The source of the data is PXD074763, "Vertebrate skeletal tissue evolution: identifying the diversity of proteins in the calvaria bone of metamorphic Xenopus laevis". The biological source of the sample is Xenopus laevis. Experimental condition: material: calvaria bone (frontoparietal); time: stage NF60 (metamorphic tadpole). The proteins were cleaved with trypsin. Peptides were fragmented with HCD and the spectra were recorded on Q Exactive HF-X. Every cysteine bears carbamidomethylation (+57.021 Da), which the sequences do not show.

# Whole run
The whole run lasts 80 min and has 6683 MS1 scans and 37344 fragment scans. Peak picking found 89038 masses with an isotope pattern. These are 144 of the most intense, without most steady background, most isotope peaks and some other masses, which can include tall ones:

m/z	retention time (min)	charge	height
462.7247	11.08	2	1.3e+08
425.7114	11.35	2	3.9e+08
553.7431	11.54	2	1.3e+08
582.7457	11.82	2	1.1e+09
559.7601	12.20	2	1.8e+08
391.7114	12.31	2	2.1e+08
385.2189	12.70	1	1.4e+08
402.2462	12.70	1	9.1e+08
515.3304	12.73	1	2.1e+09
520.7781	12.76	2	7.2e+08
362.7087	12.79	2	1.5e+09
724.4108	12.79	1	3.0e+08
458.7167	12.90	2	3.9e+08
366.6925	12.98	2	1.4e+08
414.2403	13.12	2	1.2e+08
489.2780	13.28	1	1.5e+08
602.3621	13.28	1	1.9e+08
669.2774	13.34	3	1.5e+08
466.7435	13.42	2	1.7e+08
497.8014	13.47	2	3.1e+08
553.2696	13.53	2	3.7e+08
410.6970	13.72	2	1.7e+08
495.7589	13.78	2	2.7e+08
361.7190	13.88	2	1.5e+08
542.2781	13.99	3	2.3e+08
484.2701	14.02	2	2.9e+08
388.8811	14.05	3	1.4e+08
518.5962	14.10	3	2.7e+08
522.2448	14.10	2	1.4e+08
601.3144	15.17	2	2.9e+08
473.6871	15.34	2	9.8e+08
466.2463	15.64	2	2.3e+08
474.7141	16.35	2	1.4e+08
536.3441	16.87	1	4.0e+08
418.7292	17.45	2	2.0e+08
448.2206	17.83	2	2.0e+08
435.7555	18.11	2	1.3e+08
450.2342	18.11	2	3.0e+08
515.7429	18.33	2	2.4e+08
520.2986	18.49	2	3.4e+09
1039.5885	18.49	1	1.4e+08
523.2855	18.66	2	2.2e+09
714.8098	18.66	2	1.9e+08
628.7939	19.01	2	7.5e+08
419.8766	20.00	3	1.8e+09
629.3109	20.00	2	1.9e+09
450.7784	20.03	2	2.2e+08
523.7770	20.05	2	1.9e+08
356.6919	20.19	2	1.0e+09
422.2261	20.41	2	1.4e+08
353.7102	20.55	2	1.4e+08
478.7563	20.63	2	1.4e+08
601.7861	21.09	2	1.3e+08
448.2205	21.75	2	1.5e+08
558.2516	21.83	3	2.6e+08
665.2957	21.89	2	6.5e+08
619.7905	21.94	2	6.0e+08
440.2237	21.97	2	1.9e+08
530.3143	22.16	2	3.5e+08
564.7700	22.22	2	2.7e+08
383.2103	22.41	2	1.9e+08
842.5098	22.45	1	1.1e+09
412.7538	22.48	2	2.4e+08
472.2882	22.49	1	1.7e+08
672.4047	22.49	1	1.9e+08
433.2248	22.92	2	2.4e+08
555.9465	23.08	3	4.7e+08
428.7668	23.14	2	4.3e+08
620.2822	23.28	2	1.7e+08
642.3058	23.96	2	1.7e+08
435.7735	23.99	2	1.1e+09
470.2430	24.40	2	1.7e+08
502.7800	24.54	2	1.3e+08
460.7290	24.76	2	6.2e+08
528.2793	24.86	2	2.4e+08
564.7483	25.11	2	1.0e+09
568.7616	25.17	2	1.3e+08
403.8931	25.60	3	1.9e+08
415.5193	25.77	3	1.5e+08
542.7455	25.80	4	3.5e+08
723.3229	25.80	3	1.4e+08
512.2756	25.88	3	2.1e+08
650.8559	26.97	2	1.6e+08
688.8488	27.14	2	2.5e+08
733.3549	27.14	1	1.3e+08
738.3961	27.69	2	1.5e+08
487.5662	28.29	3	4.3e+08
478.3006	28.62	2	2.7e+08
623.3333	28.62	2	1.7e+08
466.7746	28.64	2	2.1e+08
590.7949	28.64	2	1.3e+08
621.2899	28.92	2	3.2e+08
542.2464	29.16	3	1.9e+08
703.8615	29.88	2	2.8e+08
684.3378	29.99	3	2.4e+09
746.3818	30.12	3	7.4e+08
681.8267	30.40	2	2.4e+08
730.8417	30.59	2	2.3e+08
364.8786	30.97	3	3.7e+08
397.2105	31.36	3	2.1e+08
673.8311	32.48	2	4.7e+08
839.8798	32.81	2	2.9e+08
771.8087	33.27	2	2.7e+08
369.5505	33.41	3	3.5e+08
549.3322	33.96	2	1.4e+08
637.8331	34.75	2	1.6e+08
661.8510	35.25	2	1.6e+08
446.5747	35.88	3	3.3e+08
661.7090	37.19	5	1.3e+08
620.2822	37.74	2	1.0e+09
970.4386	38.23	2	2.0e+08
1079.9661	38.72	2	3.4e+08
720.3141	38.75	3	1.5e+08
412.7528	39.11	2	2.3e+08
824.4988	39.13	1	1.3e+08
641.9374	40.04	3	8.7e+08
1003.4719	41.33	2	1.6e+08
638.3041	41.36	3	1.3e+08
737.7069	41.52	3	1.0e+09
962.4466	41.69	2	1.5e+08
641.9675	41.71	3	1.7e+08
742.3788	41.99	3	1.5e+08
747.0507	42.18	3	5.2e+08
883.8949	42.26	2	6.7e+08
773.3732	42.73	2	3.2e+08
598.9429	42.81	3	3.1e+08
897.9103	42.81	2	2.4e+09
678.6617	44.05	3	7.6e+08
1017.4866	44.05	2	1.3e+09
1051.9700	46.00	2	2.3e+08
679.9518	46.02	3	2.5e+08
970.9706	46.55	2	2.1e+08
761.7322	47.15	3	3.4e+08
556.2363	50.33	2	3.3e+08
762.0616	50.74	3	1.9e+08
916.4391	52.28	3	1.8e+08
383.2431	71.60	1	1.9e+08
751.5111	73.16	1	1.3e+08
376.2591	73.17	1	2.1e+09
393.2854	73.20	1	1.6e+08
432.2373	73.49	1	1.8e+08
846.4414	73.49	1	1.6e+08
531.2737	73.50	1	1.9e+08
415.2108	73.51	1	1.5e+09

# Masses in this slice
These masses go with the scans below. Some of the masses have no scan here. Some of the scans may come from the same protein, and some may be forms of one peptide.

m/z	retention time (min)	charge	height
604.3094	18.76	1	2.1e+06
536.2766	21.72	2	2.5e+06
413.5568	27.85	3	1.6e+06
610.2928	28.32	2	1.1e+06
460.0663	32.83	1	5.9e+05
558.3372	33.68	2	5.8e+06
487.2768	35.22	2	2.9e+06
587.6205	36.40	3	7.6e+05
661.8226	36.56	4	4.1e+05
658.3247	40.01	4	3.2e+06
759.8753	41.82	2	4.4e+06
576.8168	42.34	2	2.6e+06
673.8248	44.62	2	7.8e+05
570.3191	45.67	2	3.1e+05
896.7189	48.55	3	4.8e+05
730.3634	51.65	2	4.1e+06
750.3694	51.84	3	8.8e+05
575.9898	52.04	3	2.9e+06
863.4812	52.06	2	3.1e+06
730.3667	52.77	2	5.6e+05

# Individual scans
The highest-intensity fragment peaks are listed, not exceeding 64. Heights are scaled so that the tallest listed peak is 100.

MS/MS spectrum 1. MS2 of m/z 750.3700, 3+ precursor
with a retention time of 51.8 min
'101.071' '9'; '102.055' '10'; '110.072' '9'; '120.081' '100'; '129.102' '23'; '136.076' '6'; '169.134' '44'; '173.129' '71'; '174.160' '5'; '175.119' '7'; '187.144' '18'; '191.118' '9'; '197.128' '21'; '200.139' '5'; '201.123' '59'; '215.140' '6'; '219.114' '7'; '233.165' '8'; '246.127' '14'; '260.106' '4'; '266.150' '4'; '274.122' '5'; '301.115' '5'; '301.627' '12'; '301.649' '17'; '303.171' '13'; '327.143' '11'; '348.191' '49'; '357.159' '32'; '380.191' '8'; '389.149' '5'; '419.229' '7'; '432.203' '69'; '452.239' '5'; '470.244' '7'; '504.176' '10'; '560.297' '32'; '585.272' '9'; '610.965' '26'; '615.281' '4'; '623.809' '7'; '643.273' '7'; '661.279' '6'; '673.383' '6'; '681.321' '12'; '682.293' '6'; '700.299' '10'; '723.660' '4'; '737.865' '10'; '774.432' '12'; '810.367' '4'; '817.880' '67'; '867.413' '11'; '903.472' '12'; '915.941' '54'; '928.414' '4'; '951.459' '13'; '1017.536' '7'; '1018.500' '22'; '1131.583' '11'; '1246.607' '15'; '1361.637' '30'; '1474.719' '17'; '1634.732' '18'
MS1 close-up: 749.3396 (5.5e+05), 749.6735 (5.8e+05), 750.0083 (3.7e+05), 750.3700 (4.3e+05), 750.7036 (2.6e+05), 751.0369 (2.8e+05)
Explained peaks:
| m/z | ion |
|---|---|
| 175.119 | y1 |
| 432.203 | y3 |
| 560.297 | y4 |
| 673.383 | y5 |
| 774.432 | y6 |
| 903.472 | y7 |
| 452.239 | y7++ |
| 1018.500 | y8 |
| 1131.583 | y9 |
| 1246.607 | y10 |
| 623.809 | y10++ |
| 1361.637 | y11 |
| 681.321 | y11++ |
| 1474.719 | y12 |
| 737.865 | y12++ |
| 817.880 | y13++ |
| 867.413 | y14++ |
| 915.941 | y15++ |
| 951.459 | y16++ |
| 201.123 | b2 |
| 348.191 | b3 |
| 419.229 | b4 |
| 173.129 | a2 |
| 169.134 | int(PV-CO) |
| 187.144 | int(TI-CO) |
| 191.118 | int(FA-CO) |
| 197.128 | int(PV) |
| 215.140 | int(TI) |
| 219.114 | int(FA) |
| 246.127 | int(CI-CO) |
| 260.106 | int(VC) |
| 274.122 | int(CI) |
| 357.159 | int(PVC) |
| 389.149 | int(CID) |
| 470.244 | int(PVCI) |
| 504.176 | int(CIDD) |
| 585.272 | int(PVCID) |
| 700.299 | int(PVCIDD) |
| 102.055 | immonium E |
| 120.081 | immonium F |
Candidate: SLFAPVCIDDLDETIKPCR, 99%
From: Secreted frizzled-related protein 2 (sfrp2.S, Q7ZXM6)

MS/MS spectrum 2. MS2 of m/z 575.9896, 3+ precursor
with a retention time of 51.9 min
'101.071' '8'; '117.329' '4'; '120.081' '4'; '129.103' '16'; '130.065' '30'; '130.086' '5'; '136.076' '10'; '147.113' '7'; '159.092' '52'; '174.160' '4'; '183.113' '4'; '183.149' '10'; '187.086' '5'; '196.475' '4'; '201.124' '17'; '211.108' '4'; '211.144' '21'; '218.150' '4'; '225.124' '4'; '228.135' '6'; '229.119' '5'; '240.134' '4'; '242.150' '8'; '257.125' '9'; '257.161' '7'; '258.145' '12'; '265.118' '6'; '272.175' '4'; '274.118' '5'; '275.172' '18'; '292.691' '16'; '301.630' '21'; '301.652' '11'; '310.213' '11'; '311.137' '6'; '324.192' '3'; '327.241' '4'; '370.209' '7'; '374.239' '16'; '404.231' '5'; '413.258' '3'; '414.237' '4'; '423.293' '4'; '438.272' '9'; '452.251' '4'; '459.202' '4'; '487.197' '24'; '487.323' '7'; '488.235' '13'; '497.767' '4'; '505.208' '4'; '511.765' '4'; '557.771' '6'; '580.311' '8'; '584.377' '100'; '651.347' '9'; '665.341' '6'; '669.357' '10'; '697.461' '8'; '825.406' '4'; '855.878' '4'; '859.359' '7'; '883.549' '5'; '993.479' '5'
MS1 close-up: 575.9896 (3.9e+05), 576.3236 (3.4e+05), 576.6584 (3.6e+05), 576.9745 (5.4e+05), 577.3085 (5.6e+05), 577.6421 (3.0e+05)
Explained peaks:
| m/z | ion |
|---|---|
| 147.113 | y1 |
| 275.172 | y2 |
| 374.239 | y3 |
| 487.323 | y4 |
| 584.377 | y5 |
| 292.691 | y5++ |
| 697.461 | y6 |
| 883.549 | y7 |
| 229.119 | b2 |
| 669.357 | b6 |
| 129.103 | y1-H2O |
| 130.086 | y1-NH3 |
| 257.161 | y2-H2O |
| 258.145 | y2-NH3 |
| 211.108 | b2-H2O |
| 324.192 | b3-H2O |
| 452.251 | b4-H2O |
| 580.311 | b5-H2O |
| 651.347 | b6-H2O |
| 825.406 | b8-H2O |
| 201.124 | a2 |
| 183.149 | int(IP-CO) |
| 211.144 | int(IP) |
| 228.135 | int(VQ) |
| 242.150 | int(LQ) |
| 257.125 | int(QQ) |
| 274.118 | int(SW) |
| 310.213 | int(PLV) |
| 370.209 | int(LQQ) |
| 438.272 | int(PLVQ) |
| 101.071 | immonium Q |
| 159.092 | immonium W |
Candidate: EVLQQASSWIPLVQK, 99%
From: Secreted frizzled-related protein 2 (sfrp2.S, Q7ZXM6)

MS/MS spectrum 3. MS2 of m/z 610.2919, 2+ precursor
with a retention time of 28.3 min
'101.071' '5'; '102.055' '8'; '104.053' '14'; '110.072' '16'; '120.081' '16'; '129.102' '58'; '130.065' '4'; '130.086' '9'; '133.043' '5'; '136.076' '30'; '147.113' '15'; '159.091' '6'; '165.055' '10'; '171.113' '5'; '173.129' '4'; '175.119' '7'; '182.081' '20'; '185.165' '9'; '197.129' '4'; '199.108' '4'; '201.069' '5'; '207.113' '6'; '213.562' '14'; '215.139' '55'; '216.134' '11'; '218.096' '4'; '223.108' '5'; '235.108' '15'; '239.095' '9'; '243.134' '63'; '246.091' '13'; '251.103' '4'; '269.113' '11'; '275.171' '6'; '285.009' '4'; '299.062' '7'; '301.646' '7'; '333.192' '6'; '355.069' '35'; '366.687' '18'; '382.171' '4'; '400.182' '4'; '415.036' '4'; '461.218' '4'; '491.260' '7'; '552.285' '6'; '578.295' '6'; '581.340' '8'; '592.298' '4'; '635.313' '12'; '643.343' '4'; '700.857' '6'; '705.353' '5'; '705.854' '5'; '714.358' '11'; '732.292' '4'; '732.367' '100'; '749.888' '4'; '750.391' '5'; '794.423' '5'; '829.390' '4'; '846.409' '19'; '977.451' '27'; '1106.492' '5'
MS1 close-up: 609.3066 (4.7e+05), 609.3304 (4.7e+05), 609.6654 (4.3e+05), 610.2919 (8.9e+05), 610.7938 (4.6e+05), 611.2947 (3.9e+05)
Explained peaks:
| m/z | ion |
|---|---|
| 147.113 | y1 |
| 333.192 | y2 |
| 491.260 | y4 |
| 578.295 | y5 |
| 635.313 | y6 |
| 732.367 | y7 |
| 366.687 | y7++ |
| 846.409 | y8 |
| 977.451 | y9 |
| 1106.492 | y10 |
| 243.134 | b2 |
| 129.102 | y1-H2O |
| 130.086 | y1-NH3 |
| 714.358 | y7-H2O |
| 829.390 | y8-NH3 |
| 215.139 | a2 |
| 218.096 | int(MN-CO) |
| 246.091 | int(MN) |
| 400.182 | int(PGSGT) |
| 102.055 | immonium E |
| 104.053 | immonium M |
| 159.091 | immonium W |
Candidate: LEMNPGSGTWK, 99%
From: Growth/differentiation factor 8 (mstn.S, A0A1L8EQ37)

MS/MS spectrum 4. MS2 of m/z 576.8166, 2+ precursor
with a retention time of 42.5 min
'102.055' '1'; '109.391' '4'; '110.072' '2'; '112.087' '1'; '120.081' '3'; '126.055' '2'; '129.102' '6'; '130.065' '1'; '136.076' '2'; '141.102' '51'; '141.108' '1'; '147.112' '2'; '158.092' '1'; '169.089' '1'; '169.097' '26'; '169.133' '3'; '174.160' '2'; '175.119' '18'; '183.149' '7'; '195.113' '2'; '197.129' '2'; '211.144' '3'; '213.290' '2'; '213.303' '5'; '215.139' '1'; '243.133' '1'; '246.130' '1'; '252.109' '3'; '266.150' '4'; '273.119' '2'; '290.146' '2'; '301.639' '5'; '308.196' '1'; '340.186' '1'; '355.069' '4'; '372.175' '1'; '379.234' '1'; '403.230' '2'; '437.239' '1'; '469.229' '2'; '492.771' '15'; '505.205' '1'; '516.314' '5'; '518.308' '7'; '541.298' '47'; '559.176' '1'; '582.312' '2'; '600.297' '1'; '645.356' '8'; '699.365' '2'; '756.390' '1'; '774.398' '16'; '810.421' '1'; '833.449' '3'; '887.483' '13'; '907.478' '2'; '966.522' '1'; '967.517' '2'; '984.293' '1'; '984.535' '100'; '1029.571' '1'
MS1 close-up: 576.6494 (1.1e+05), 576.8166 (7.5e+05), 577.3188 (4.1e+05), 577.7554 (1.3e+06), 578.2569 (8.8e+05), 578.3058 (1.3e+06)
Explained peaks:
| m/z | ion |
|---|---|
| 175.119 | y1 |
| 290.146 | y2 |
| 403.230 | y3 |
| 516.314 | y4 |
| 645.356 | y5 |
| 774.398 | y6 |
| 887.483 | y7 |
| 984.535 | y8 |
| 492.771 | y8++ |
| 541.298 | y9++ |
| 169.097 | b2 |
| 266.150 | b3 |
| 379.234 | b4 |
| 158.092 | y1-NH3 |
| 273.119 | y2-NH3 |
| 756.390 | y6-H2O |
| 966.522 | y8-H2O |
| 967.517 | y8-NH3 |
| 141.102 | a2 |
| 183.149 | int(PL-CO) |
| 195.113 | int(PP) |
| 211.144 | int(PL) |
| 215.139 | int(LE-CO) |
| 243.133 | int(LE) |
| 308.196 | int(PPL) |
| 340.186 | int(PLE) |
| 372.175 | int(LEE) |
| 437.239 | int(PPLE) |
| 469.229 | int(PLEE) |
| 582.312 | int(PLEEL) |
| 102.055 | immonium E |
| 112.087 | immonium R-NH3 |
Candidate: APPLEELIDR, 99%
From: Growth/differentiation factor 8 (mstn.S, A0A1L8EQ37)

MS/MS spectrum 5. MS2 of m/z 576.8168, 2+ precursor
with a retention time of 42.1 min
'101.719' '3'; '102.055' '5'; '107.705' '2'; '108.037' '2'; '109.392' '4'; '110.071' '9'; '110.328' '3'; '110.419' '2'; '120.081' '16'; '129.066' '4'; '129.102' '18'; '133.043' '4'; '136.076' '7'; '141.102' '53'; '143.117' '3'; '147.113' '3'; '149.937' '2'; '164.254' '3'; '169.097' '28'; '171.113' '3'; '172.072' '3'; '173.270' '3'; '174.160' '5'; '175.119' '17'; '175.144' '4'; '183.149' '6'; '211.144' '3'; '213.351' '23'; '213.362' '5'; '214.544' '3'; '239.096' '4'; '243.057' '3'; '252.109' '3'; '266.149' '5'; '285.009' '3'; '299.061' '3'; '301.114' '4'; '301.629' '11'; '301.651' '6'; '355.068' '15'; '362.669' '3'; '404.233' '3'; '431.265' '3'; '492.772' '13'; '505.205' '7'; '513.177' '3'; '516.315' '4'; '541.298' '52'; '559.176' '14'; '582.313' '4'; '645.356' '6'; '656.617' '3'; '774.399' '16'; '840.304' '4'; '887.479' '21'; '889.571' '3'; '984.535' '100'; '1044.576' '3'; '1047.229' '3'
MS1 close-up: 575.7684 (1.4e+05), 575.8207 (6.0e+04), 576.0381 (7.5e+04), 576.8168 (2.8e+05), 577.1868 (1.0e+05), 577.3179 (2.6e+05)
Same precursor as scan 4 and at about the same time. Shared peaks include that scan's y1, y4, y5, y6, y7, y8, y8++ and y9++.
Explained peaks:
| m/z | ion |
|---|---|
| 175.119 | y1 |
| 516.315 | y4 |
| 645.356 | y5 |
| 774.399 | y6 |
| 887.479 | y7 |
| 984.535 | y8 |
| 492.772 | y8++ |
| 541.298 | y9++ |
| 169.097 | b2 |
| 266.149 | b3 |
| 141.102 | a2 |
| 183.149 | int(PL-CO) |
| 211.144 | int(PL) |
| 582.313 | int(PLEEL) |
| 102.055 | immonium E |
Candidate: APPLEELIDR, 99%
From: Growth/differentiation factor 8 (mstn.S, A0A1L8EQ37)

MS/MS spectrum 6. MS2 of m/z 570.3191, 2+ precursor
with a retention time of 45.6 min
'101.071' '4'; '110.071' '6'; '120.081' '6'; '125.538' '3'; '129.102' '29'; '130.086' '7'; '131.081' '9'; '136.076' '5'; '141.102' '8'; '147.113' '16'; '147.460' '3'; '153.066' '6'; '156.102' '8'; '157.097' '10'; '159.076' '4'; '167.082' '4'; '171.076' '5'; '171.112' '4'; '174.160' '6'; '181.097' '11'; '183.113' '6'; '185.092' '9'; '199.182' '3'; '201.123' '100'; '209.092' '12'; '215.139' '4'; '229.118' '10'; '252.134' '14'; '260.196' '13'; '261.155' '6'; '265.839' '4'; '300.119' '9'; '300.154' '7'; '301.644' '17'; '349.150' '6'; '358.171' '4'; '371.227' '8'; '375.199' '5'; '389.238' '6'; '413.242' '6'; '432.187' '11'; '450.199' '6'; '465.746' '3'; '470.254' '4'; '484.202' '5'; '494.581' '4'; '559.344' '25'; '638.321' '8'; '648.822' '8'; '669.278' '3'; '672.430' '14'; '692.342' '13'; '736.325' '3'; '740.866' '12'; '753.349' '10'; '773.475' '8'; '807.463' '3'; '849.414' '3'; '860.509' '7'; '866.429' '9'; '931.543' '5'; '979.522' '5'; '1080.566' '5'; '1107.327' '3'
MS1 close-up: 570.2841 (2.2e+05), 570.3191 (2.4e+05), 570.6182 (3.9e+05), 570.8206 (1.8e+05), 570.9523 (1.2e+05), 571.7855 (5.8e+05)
Explained peaks:
| m/z | ion |
|---|---|
| 147.113 | y1 |
| 260.196 | y2 |
| 389.238 | y3 |
| 559.344 | y5 |
| 672.430 | y6 |
| 773.475 | y7 |
| 860.509 | y8 |
| 931.543 | y9 |
| 209.092 | b2 |
| 638.321 | b7 |
| 129.102 | y1-H2O |
| 130.086 | y1-NH3 |
| 371.227 | y3-H2O |
| 349.150 | b4-H2O |
| 450.199 | b5-H2O |
| 181.097 | a2 |
| 252.134 | a3 |
| 300.154 | int(GIE) |
| 413.242 | int(LGIE) |
| 101.071 | immonium Q |
Candidate: (pyro)-QPASTLGIEIK, 99%
From: Growth/differentiation factor 8 (mstn.S, A0A1L8EQ37)

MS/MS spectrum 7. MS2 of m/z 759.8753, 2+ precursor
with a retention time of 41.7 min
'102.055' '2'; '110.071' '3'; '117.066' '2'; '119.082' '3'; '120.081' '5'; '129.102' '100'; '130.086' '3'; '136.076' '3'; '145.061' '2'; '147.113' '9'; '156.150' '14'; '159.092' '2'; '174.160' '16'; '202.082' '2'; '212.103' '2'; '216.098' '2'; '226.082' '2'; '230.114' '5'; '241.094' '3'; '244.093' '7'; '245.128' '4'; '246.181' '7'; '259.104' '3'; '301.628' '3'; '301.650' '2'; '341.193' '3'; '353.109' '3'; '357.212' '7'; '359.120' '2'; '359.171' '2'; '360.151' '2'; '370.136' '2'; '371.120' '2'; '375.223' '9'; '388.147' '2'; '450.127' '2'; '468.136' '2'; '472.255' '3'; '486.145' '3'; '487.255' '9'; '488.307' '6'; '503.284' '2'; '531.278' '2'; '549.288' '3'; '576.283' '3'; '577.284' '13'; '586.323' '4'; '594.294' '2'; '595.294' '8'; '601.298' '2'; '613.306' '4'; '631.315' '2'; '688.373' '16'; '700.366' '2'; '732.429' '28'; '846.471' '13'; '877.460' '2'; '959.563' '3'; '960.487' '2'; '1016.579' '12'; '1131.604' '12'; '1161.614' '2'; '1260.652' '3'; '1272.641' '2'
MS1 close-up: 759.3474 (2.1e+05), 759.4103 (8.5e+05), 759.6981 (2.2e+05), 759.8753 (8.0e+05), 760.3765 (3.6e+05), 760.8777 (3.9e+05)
Explained peaks:
| m/z | ion |
|---|---|
| 147.113 | y1 |
| 246.181 | y2 |
| 375.223 | y3 |
| 488.307 | y4 |
| 732.429 | y6 |
| 846.471 | y7 |
| 959.563 | y8 |
| 1016.579 | y9 |
| 1131.604 | y10 |
| 1260.652 | y11 |
| 145.061 | b2 |
| 259.104 | b3 |
| 388.147 | b4 |
| 129.102 | y1-H2O |
| 130.086 | y1-NH3 |
| 357.212 | y3-H2O |
| 241.094 | b3-H2O |
| 370.136 | b4-H2O |
| 371.120 | b4-NH3 |
| 486.145 | b5-NH3 |
| 117.066 | a2 |
| 360.151 | a4 |
| 359.120 | int(NED) |
| 359.171 | int(NPF) |
| 472.255 | int(LNPF) |
| 487.255 | int(PFIE) |
| 586.323 | int(PFIEV) |
| 102.055 | immonium E |
| 120.081 | immonium F |
Candidate: GSNEDGLNPFIEVK, 99%
From: Growth/differentiation factor 8 (mstn.S, A0A1L8EQ37)

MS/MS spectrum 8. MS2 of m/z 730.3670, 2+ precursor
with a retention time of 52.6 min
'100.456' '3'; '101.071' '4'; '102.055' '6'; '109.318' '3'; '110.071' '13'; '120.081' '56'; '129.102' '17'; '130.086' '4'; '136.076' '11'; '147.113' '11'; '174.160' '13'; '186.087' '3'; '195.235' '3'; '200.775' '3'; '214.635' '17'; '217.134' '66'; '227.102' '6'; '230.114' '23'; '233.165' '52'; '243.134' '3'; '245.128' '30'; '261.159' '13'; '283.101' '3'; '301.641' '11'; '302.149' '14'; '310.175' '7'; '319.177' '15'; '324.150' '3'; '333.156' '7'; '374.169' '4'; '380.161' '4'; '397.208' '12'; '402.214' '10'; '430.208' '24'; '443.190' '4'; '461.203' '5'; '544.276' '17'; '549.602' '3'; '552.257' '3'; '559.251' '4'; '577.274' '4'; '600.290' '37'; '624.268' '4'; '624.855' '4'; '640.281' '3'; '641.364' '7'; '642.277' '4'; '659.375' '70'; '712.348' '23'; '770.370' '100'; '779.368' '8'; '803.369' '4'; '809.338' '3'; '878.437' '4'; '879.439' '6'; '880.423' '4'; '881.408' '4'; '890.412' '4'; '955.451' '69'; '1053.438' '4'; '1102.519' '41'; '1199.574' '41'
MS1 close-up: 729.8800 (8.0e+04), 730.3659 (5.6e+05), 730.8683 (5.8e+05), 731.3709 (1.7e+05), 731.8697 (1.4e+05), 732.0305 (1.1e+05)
Explained peaks:
| m/z | ion |
|---|---|
| 147.113 | y1 |
| 310.175 | y2 |
| 397.208 | y3 |
| 544.276 | y4 |
| 770.370 | y6 |
| 955.451 | y8 |
| 1102.519 | y9 |
| 1199.574 | y10 |
| 600.290 | y10++ |
| 261.159 | b2 |
| 129.102 | y1-H2O |
| 130.086 | y1-NH3 |
| 880.423 | y7-H2O |
| 881.408 | y7-NH3 |
| 233.165 | a2 |
| 186.087 | int(GQ) |
| 217.134 | int(FP-CO) |
| 227.102 | int(PE) |
| 245.128 | int(FP) |
| 302.149 | int(PFG) |
| 333.156 | int(FGQ) |
| 374.169 | int(PEF) |
| 430.208 | int(PFGQ) |
| 461.203 | int(PEFS) |
| 624.268 | int(PEFSY) |
| 101.071 | immonium Q |
| 102.055 | immonium E |
| 120.081 | immonium F |
| 136.076 | immonium Y |
Candidate: LFPFGQPEFSYK, 99%
From: Secreted frizzled-related protein 2 (sfrp2.S, Q7ZXM6)

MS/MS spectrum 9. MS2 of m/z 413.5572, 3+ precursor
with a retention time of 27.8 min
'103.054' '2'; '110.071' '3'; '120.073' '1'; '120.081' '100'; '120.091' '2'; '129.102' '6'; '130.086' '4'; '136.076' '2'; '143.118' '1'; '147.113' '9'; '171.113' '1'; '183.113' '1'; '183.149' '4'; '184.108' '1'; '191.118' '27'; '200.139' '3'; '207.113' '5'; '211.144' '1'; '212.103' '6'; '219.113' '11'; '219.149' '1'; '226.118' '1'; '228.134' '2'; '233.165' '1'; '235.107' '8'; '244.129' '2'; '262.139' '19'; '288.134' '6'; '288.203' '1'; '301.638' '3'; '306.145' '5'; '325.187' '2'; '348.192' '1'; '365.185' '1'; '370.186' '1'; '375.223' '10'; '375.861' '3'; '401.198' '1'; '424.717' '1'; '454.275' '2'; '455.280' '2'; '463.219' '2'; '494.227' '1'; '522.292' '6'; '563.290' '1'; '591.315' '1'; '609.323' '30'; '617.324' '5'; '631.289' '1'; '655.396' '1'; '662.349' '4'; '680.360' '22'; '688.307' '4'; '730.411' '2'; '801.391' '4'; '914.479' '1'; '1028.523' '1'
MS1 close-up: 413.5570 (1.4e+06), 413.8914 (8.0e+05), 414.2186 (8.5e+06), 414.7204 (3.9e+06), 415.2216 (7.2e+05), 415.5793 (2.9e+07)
Explained peaks:
| m/z | ion |
|---|---|
| 147.113 | y1 |
| 365.185 | y3 |
| 494.227 | y4 |
| 631.289 | y5 |
| 688.307 | y6 |
| 801.391 | y7 |
| 401.198 | y7++ |
| 914.479 | y8 |
| 1028.523 | y9 |
| 563.290 | y10++ |
| 375.861 | y10+++ |
| 211.144 | b2 |
| 325.187 | b3 |
| 129.102 | y1-H2O |
| 130.086 | y1-NH3 |
| 183.149 | a2 |
| 110.071 | immonium H |
Candidate: LPNLLGHESMK, 85%; something else, 15%
From: Secreted frizzled-related protein 2 (sfrp2.S, Q7ZXM6)

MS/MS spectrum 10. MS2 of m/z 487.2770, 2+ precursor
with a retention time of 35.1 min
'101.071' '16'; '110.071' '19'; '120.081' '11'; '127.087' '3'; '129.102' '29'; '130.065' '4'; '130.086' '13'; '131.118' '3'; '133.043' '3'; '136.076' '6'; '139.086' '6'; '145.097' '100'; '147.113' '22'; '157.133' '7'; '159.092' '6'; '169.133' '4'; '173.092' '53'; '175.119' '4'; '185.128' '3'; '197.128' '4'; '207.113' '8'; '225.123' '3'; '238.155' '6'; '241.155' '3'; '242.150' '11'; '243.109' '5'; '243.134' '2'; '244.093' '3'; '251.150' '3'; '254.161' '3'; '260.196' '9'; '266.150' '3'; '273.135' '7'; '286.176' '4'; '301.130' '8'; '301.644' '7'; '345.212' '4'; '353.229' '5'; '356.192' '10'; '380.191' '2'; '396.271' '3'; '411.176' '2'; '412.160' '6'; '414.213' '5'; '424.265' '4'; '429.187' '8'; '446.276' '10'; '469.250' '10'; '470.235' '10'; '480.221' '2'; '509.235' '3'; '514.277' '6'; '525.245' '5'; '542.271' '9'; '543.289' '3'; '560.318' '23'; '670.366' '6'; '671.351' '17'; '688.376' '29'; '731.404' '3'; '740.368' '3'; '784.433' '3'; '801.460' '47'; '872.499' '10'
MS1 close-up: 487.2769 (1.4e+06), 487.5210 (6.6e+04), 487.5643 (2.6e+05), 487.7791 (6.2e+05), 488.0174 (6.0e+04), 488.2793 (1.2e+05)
Explained peaks:
| m/z | ion |
|---|---|
| 147.113 | y1 |
| 260.196 | y2 |
| 446.276 | y3 |
| 560.318 | y4 |
| 688.376 | y5 |
| 801.460 | y6 |
| 872.499 | y7 |
| 173.092 | b2 |
| 286.176 | b3 |
| 129.102 | y1-H2O |
| 130.086 | y1-NH3 |
| 543.289 | y4-NH3 |
| 671.351 | y5-NH3 |
| 784.433 | y6-NH3 |
| 145.097 | a2 |
| 157.133 | int(AL-CO) |
| 185.128 | int(AL) |
| 242.150 | int(LQ) |
| 243.109 | int(QN) |
| 273.135 | int(NW-CO) |
| 301.130 | int(NW) |
| 356.192 | int(LQN) |
| 414.213 | int(NWL) |
| 429.187 | int(QNW) |
| 542.271 | int(LQNW) |
| 101.071 | immonium Q |
| 159.092 | immonium W |
Candidate: TALQNWLK, 99%
From: Growth/differentiation factor 8 (mstn.S, A0A1L8EQ37)

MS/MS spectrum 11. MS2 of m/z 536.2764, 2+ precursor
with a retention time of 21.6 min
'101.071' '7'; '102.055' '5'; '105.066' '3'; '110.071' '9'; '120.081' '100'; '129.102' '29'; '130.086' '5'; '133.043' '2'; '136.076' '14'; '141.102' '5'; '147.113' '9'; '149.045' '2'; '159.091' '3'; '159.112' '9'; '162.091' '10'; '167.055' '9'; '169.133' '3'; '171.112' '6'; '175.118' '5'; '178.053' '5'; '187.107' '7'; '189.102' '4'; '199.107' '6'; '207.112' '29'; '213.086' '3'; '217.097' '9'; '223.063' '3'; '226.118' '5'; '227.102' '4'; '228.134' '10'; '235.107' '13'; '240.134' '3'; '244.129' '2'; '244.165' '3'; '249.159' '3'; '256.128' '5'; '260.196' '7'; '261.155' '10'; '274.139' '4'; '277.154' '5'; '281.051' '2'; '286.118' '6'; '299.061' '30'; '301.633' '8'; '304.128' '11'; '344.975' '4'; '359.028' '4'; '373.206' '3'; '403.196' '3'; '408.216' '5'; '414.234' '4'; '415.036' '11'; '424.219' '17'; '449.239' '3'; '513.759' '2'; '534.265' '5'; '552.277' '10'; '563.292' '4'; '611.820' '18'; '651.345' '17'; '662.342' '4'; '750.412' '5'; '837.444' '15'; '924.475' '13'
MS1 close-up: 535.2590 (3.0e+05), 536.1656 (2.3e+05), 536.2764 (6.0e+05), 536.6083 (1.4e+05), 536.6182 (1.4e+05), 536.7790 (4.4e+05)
Explained peaks:
| m/z | ion |
|---|---|
| 147.113 | y1 |
| 261.155 | y2 |
| 424.219 | y3 |
| 552.277 | y4 |
| 651.345 | y5 |
| 750.412 | y6 |
| 837.444 | y7 |
| 924.475 | y8 |
| 235.107 | b2 |
| 129.102 | y1-H2O |
| 130.086 | y1-NH3 |
| 244.129 | y2-NH3 |
| 534.265 | y4-H2O |
| 217.097 | b2-H2O |
| 304.128 | b3-H2O |
| 403.196 | b4-H2O |
| 207.112 | a2 |
| 159.112 | int(SV-CO) |
| 187.107 | int(SV) |
| 228.134 | int(VQ) |
| 256.128 | int(SSV-H2O) |
| 274.139 | int(SSV) |
| 373.206 | int(SSVV) |
| 414.234 | int(SVVQ) |
| 101.071 | immonium Q |
| 120.081 | immonium F |
| 136.076 | immonium Y |
Candidate: FSSVVQYNK, 99%
From: Growth/differentiation factor 8 (mstn.S, A0A1L8EQ37)

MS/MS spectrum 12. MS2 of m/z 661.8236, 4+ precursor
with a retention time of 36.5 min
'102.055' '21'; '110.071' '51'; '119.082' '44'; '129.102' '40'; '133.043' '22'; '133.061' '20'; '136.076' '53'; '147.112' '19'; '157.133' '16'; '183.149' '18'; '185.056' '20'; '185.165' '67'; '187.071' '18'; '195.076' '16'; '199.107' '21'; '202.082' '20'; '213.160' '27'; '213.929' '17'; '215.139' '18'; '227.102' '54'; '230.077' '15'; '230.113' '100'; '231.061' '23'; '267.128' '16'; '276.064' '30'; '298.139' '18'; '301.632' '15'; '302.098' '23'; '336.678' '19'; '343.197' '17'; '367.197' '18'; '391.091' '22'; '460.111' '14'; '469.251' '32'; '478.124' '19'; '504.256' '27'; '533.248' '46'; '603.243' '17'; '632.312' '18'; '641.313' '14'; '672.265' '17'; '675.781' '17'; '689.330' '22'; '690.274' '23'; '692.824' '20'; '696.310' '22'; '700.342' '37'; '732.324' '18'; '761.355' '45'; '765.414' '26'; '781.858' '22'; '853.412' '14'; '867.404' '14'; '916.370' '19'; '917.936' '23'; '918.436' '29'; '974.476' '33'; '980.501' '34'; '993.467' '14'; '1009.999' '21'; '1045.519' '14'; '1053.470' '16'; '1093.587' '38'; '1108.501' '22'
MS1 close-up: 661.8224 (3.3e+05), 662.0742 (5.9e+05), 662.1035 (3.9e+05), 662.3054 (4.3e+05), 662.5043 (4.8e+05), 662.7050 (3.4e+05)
Explained peaks:
| m/z | ion |
|---|---|
| 533.248 | y4 |
| 267.128 | y4++ |
| 696.310 | y5 |
| 1053.470 | y8 |
| 675.781 | y10++ |
| 732.324 | y11++ |
| 781.858 | y12++ |
| 202.082 | b2 |
| 700.342 | b6 |
| 469.251 | y4-CH4SO |
| 632.312 | y5-CH4SO |
| 761.355 | y6-CH4SO |
| 185.056 | b2-NH3 |
| 102.055 | immonium E |
| 110.071 | immonium H |
| 133.043 | immonium C(cam) |
| 136.076 | immonium Y |
Candidate: SNCKPIPATLVLCHDIEYPNM(ox)R, 90%
From: Secreted frizzled-related protein 2 (sfrp2.S, Q7ZXM6)
Another precursor seems to contribute: IVDCDSPEANDAALEALHYINTNHHHGYK (5+, m/z 661.71): y1 147.112, b2 213.160, y3 367.197, y4 504.256, b5 603.243, y5 641.313, b6 690.274, b8 916.370, y8 993.467

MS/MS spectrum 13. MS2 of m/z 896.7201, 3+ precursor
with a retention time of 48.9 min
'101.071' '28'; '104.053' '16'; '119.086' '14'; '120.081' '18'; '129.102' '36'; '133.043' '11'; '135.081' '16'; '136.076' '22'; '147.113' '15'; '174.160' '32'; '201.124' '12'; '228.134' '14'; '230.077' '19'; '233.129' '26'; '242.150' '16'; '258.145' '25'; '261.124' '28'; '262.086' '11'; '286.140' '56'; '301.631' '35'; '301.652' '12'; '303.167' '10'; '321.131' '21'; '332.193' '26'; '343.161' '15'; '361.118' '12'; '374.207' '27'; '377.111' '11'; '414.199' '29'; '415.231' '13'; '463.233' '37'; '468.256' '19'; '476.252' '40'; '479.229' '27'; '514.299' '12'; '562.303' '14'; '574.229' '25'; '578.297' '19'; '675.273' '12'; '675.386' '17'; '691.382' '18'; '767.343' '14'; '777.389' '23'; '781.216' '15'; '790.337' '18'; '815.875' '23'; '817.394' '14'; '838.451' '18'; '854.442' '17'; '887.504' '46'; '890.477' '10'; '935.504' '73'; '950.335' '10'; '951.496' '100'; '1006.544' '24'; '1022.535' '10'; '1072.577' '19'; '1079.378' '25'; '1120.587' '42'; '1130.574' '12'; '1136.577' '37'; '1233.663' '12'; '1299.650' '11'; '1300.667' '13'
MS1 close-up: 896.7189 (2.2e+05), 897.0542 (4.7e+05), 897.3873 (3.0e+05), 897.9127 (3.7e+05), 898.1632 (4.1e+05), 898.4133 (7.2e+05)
Explained peaks:
| m/z | ion |
|---|---|
| 147.113 | y1 |
| 332.193 | y3 |
| 463.233 | y4 |
| 562.303 | y5 |
| 675.386 | y6 |
| 838.451 | y7 |
| 935.504 | y8 |
| 468.256 | y8++ |
| 1006.544 | y9 |
| 1120.587 | y10 |
| 1233.663 | y11 |
| 286.140 | b3 |
| 414.199 | b4 |
| 574.229 | b5 |
| 675.273 | b6 |
| 950.335 | b8 |
| 1079.378 | b9 |
| 129.102 | y1-H2O |
| 258.145 | a3 |
| 343.161 | int(NDI) |
| 374.207 | int(PYL) |
| 377.111 | int(TCD) |
| 101.071 | immonium Q |
| 104.053 | immonium M |
| 133.043 | immonium C(cam) |
| 136.076 | immonium Y |
Candidate: DGLQCTCDEM(ox)NDINAPYLVMGQK, 85%; DGLQCTCDEMNDINAPYLVM(ox)GQK, 10%
From: Secreted frizzled-related protein 2 (sfrp2.S, Q7ZXM6)

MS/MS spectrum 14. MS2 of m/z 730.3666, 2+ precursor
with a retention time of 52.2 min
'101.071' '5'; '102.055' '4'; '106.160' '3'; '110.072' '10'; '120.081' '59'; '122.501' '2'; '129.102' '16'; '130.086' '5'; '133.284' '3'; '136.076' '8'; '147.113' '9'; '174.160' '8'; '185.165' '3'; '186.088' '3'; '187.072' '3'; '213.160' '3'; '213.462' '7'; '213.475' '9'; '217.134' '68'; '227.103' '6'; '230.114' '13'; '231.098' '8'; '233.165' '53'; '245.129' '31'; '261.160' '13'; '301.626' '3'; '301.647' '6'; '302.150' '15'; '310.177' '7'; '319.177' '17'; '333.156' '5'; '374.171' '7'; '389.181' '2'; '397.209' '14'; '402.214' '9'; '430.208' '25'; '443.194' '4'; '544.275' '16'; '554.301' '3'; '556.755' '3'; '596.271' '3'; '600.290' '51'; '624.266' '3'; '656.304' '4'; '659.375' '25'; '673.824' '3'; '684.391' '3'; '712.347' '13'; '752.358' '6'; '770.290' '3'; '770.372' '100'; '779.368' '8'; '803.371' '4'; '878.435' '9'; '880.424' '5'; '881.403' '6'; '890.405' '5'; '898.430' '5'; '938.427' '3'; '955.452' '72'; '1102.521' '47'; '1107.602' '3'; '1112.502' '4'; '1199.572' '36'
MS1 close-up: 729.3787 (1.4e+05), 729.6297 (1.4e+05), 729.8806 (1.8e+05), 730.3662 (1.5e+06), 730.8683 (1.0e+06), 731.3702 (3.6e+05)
Same precursor as scan 8 and at about the same time. The peaks in common include scan 8's y2, y3, y4, y6, y8, y9, y10 and y10++.
Explained peaks:
| m/z | ion |
|---|---|
| 147.113 | y1 |
| 310.177 | y2 |
| 397.209 | y3 |
| 544.275 | y4 |
| 770.372 | y6 |
| 898.430 | y7 |
| 955.452 | y8 |
| 1102.521 | y9 |
| 1199.572 | y10 |
| 600.290 | y10++ |
| 673.824 | y11++ |
| 261.160 | b2 |
| 129.102 | y1-H2O |
| 130.086 | y1-NH3 |
| 752.358 | y6-H2O |
| 880.424 | y7-H2O |
| 881.403 | y7-NH3 |
| 938.427 | y8-NH3 |
| 233.165 | a2 |
| 186.088 | int(GQ) |
| 217.134 | int(FP-CO) |
| 227.103 | int(PE) |
| 245.129 | int(FP) |
| 302.150 | int(PFG) |
| 333.156 | int(FGQ) |
| 374.171 | int(PEF) |
| 430.208 | int(PFGQ) |
| 624.266 | int(PEFSY) |
| 656.304 | int(PFGQPE) |
| 101.071 | immonium Q |
| 102.055 | immonium E |
| 120.081 | immonium F |
| 136.076 | immonium Y |
Candidate: LFPFGQPEFSYK, 99%
From: Secreted frizzled-related protein 2 (sfrp2.S, Q7ZXM6)

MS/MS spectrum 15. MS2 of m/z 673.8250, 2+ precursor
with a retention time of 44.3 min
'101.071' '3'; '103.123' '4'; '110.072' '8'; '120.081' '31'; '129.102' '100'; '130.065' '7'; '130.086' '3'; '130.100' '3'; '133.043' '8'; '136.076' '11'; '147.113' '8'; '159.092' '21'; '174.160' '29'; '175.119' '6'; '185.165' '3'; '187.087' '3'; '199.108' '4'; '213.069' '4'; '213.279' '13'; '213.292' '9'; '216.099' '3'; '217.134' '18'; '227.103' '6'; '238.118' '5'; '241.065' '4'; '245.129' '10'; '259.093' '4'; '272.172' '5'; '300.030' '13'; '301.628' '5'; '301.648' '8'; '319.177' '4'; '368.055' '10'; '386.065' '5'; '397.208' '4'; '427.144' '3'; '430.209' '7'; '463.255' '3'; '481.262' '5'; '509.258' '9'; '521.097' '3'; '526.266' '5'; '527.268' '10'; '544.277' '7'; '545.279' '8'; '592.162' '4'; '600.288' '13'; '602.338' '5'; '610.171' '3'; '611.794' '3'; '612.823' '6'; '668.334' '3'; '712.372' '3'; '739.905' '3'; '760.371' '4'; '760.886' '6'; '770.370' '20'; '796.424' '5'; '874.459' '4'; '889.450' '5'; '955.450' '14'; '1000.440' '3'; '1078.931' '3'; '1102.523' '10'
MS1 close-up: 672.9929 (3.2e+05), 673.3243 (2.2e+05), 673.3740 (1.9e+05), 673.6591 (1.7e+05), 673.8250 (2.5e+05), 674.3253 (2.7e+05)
Against scan 14, this peptide measures about 113.08 Da lighter. Shared peaks include that scan's y1, y3, y4, y6, y8, y9 and y10++.
Explained peaks:
| m/z | ion |
|---|---|
| 147.113 | y1 |
| 397.208 | y3 |
| 544.277 | y4 |
| 770.370 | y6 |
| 955.450 | y8 |
| 1102.523 | y9 |
| 600.288 | y10++ |
| 245.129 | b2 |
| 129.102 | y1-H2O |
| 130.086 | y1-NH3 |
| 526.266 | y4-H2O |
| 217.134 | a2 |
| 430.209 | int(PFGQ) |
| 101.071 | immonium Q |
| 120.081 | immonium F |
| 136.076 | immonium Y |
Candidate: FPFGQPEFSYK, 99%
From: Secreted frizzled-related protein 2 (sfrp2.S, Q7ZXM6)

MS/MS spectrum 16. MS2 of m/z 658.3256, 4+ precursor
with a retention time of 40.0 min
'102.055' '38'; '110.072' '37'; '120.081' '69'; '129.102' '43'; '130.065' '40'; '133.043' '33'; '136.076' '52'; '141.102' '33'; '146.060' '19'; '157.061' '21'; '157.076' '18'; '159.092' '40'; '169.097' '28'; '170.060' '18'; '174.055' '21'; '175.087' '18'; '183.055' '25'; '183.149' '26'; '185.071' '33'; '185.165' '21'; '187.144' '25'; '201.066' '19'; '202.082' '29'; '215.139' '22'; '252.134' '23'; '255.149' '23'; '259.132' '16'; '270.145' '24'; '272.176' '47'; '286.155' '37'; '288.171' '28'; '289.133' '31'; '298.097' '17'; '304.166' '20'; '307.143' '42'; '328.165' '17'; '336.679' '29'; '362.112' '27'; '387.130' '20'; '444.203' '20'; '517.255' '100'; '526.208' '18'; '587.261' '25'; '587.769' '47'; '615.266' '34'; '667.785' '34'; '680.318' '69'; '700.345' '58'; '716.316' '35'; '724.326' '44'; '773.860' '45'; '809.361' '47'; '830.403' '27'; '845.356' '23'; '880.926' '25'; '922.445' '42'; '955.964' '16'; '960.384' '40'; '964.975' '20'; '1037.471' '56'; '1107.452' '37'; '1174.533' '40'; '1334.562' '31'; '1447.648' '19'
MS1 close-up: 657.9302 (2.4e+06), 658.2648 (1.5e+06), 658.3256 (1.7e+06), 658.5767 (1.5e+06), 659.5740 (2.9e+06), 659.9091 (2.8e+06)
Explained peaks:
| m/z | ion |
|---|---|
| 517.255 | y4 |
| 259.132 | y4++ |
| 680.318 | y5 |
| 809.361 | y6 |
| 922.445 | y7 |
| 1037.471 | y8 |
| 1174.533 | y9 |
| 587.769 | y9++ |
| 1334.562 | y10 |
| 667.785 | y10++ |
| 1447.648 | y11 |
| 724.326 | y11++ |
| 773.860 | y12++ |
| 830.403 | y13++ |
| 880.926 | y14++ |
| 964.975 | y16++ |
| 202.082 | b2 |
| 362.112 | b3 |
| 587.261 | b5 |
| 700.345 | b6 |
| 289.133 | y2-NH3 |
| 955.964 | y16-H2O++ |
| 141.102 | int(PA-CO) |
| 169.097 | int(PA) |
| 187.144 | int(TL-CO) |
| 215.139 | int(TL) |
| 252.134 | int(PAT-H2O) |
| 270.145 | int(PAT) |
| 298.097 | int(CH) |
| 526.208 | int(LCHD) |
| 102.055 | immonium E |
| 110.072 | immonium H |
| 133.043 | immonium C(cam) |
| 136.076 | immonium Y |
Candidate: SNCKPIPATLVLCHDIEYPNMR via the M+2 peak, 99%
From: Secreted frizzled-related protein 2 (sfrp2.S, Q7ZXM6)

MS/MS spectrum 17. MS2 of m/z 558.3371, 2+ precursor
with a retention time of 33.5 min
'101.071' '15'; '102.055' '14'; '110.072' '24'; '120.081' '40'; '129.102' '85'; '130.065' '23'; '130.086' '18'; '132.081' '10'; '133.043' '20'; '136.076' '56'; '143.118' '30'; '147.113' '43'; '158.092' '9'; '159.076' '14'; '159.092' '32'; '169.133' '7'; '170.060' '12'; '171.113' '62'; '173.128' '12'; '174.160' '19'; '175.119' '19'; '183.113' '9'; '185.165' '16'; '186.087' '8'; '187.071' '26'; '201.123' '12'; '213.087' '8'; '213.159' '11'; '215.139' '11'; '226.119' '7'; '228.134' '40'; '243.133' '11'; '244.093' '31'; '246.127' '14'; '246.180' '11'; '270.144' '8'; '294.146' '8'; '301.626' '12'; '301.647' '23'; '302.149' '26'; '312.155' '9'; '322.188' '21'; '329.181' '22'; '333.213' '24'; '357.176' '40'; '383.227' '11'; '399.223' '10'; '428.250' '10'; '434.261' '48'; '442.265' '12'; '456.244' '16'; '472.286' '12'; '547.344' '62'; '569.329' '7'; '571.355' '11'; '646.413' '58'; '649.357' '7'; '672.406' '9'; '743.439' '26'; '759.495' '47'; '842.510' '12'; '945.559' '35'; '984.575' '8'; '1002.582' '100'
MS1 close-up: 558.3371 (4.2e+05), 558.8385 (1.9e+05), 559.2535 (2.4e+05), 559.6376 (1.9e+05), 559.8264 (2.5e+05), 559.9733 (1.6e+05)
Explained peaks:
| m/z | ion |
|---|---|
| 147.113 | y1 |
| 246.180 | y2 |
| 333.213 | y3 |
| 434.261 | y4 |
| 547.344 | y5 |
| 646.413 | y6 |
| 759.495 | y7 |
| 945.559 | y9 |
| 1002.582 | y10 |
| 171.113 | b2 |
| 228.134 | b3 |
| 357.176 | b4 |
| 569.329 | b6 |
| 129.102 | y1-H2O |
| 130.086 | y1-NH3 |
| 984.575 | y10-H2O |
| 143.118 | a2 |
| 329.181 | a4 |
| 159.076 | int(GE-CO) |
| 185.165 | int(LV-CO) |
| 187.071 | int(GE) |
| 213.159 | int(LV) |
| 215.139 | int(IT) |
| 243.133 | int(EL) |
| 244.093 | int(GGE) |
| 399.223 | int(GELV) |
| 102.055 | immonium E |
Candidate: LGGELVITSVK, 99%
From: Secreted frizzled-related protein 2 (sfrp2.S, Q7ZXM6)

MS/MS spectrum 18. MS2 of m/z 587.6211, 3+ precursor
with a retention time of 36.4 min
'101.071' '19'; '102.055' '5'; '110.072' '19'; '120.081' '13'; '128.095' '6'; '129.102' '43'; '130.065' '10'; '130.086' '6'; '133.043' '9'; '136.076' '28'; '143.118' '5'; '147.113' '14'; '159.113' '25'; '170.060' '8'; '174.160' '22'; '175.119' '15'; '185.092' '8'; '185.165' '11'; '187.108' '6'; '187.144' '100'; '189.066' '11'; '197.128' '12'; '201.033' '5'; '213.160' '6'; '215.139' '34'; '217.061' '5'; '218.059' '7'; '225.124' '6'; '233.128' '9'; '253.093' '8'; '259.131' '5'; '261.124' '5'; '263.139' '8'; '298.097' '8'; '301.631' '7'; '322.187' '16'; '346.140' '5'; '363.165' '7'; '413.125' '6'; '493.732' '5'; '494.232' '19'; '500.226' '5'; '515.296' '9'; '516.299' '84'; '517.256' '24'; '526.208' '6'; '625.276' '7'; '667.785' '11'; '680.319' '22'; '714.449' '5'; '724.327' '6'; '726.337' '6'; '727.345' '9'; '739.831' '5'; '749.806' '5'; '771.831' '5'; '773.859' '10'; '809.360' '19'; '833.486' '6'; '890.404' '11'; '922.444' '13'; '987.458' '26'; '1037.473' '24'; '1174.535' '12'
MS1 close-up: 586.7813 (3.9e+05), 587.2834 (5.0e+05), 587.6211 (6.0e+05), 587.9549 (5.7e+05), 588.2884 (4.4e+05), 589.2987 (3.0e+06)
Explained peaks:
| m/z | ion |
|---|---|
| 175.119 | y1 |
| 517.256 | y4 |
| 259.131 | y4++ |
| 680.319 | y5 |
| 809.360 | y6 |
| 922.444 | y7 |
| 1037.473 | y8 |
| 1174.535 | y9 |
| 667.785 | y10++ |
| 724.327 | y11++ |
| 773.859 | y12++ |
| 215.139 | b2 |
| 500.226 | y4-NH3 |
| 197.128 | b2-H2O |
| 187.144 | a2 |
| 413.125 | int(CHD) |
| 526.208 | int(LCHD) |
| 102.055 | immonium E |
| 110.072 | immonium H |
| 133.043 | immonium C(cam) |
| 136.076 | immonium Y |
Candidate: TLVLCHDIEYPNMR, 99%
From: Secreted frizzled-related protein 2 (sfrp2.S, Q7ZXM6)

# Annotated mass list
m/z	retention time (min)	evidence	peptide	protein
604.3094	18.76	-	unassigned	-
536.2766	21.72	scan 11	FSSVVQYNK	mstn.S
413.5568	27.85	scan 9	LPNLLGHESMK	sfrp2.S
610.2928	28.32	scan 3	LEMNPGSGTWK	mstn.S
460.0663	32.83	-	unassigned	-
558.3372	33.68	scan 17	LGGELVITSVK	sfrp2.S
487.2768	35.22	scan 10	TALQNWLK	mstn.S
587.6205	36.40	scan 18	TLVLCHDIEYPNMR	sfrp2.S
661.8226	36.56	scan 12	SNCKPIPATLVLCHDIEYPNM(ox)R	sfrp2.S
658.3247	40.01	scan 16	SNCKPIPATLVLCHDIEYPNMR via the M+2 peak	sfrp2.S
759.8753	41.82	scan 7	GSNEDGLNPFIEVK	mstn.S
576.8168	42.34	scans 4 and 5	APPLEELIDR	mstn.S
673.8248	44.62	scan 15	FPFGQPEFSYK	sfrp2.S
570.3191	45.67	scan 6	(pyro)-QPASTLGIEIK	mstn.S
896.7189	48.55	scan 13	DGLQCTCDEM(ox)NDINAPYLVMGQK (site uncertain)	sfrp2.S
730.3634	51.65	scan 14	LFPFGQPEFSYK	sfrp2.S
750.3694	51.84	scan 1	SLFAPVCIDDLDETIKPCR	sfrp2.S
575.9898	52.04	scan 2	EVLQQASSWIPLVQK	sfrp2.S
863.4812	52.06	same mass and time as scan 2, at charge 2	EVLQQASSWIPLVQK	sfrp2.S
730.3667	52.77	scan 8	LFPFGQPEFSYK	sfrp2.S

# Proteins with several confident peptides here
- Scans 1, 2, 8, 9, 12, 13, 14, 15, 16, 17 and 18: 9 peptides of Secreted frizzled-related protein 2 (sfrp2.S, Q7ZXM6). These scans cover residues 28-39, 41-88, 100-118 and 244-277 of its 298 residues.
- Scans 3, 4, 5, 6, 7, 10 and 11: 6 peptides of Growth/differentiation factor 8 (mstn.S, A0A1L8EQ37). These scans cover residues 81-90, 137-145, 189-199, 205-223 and 238-251 of its 370 residues.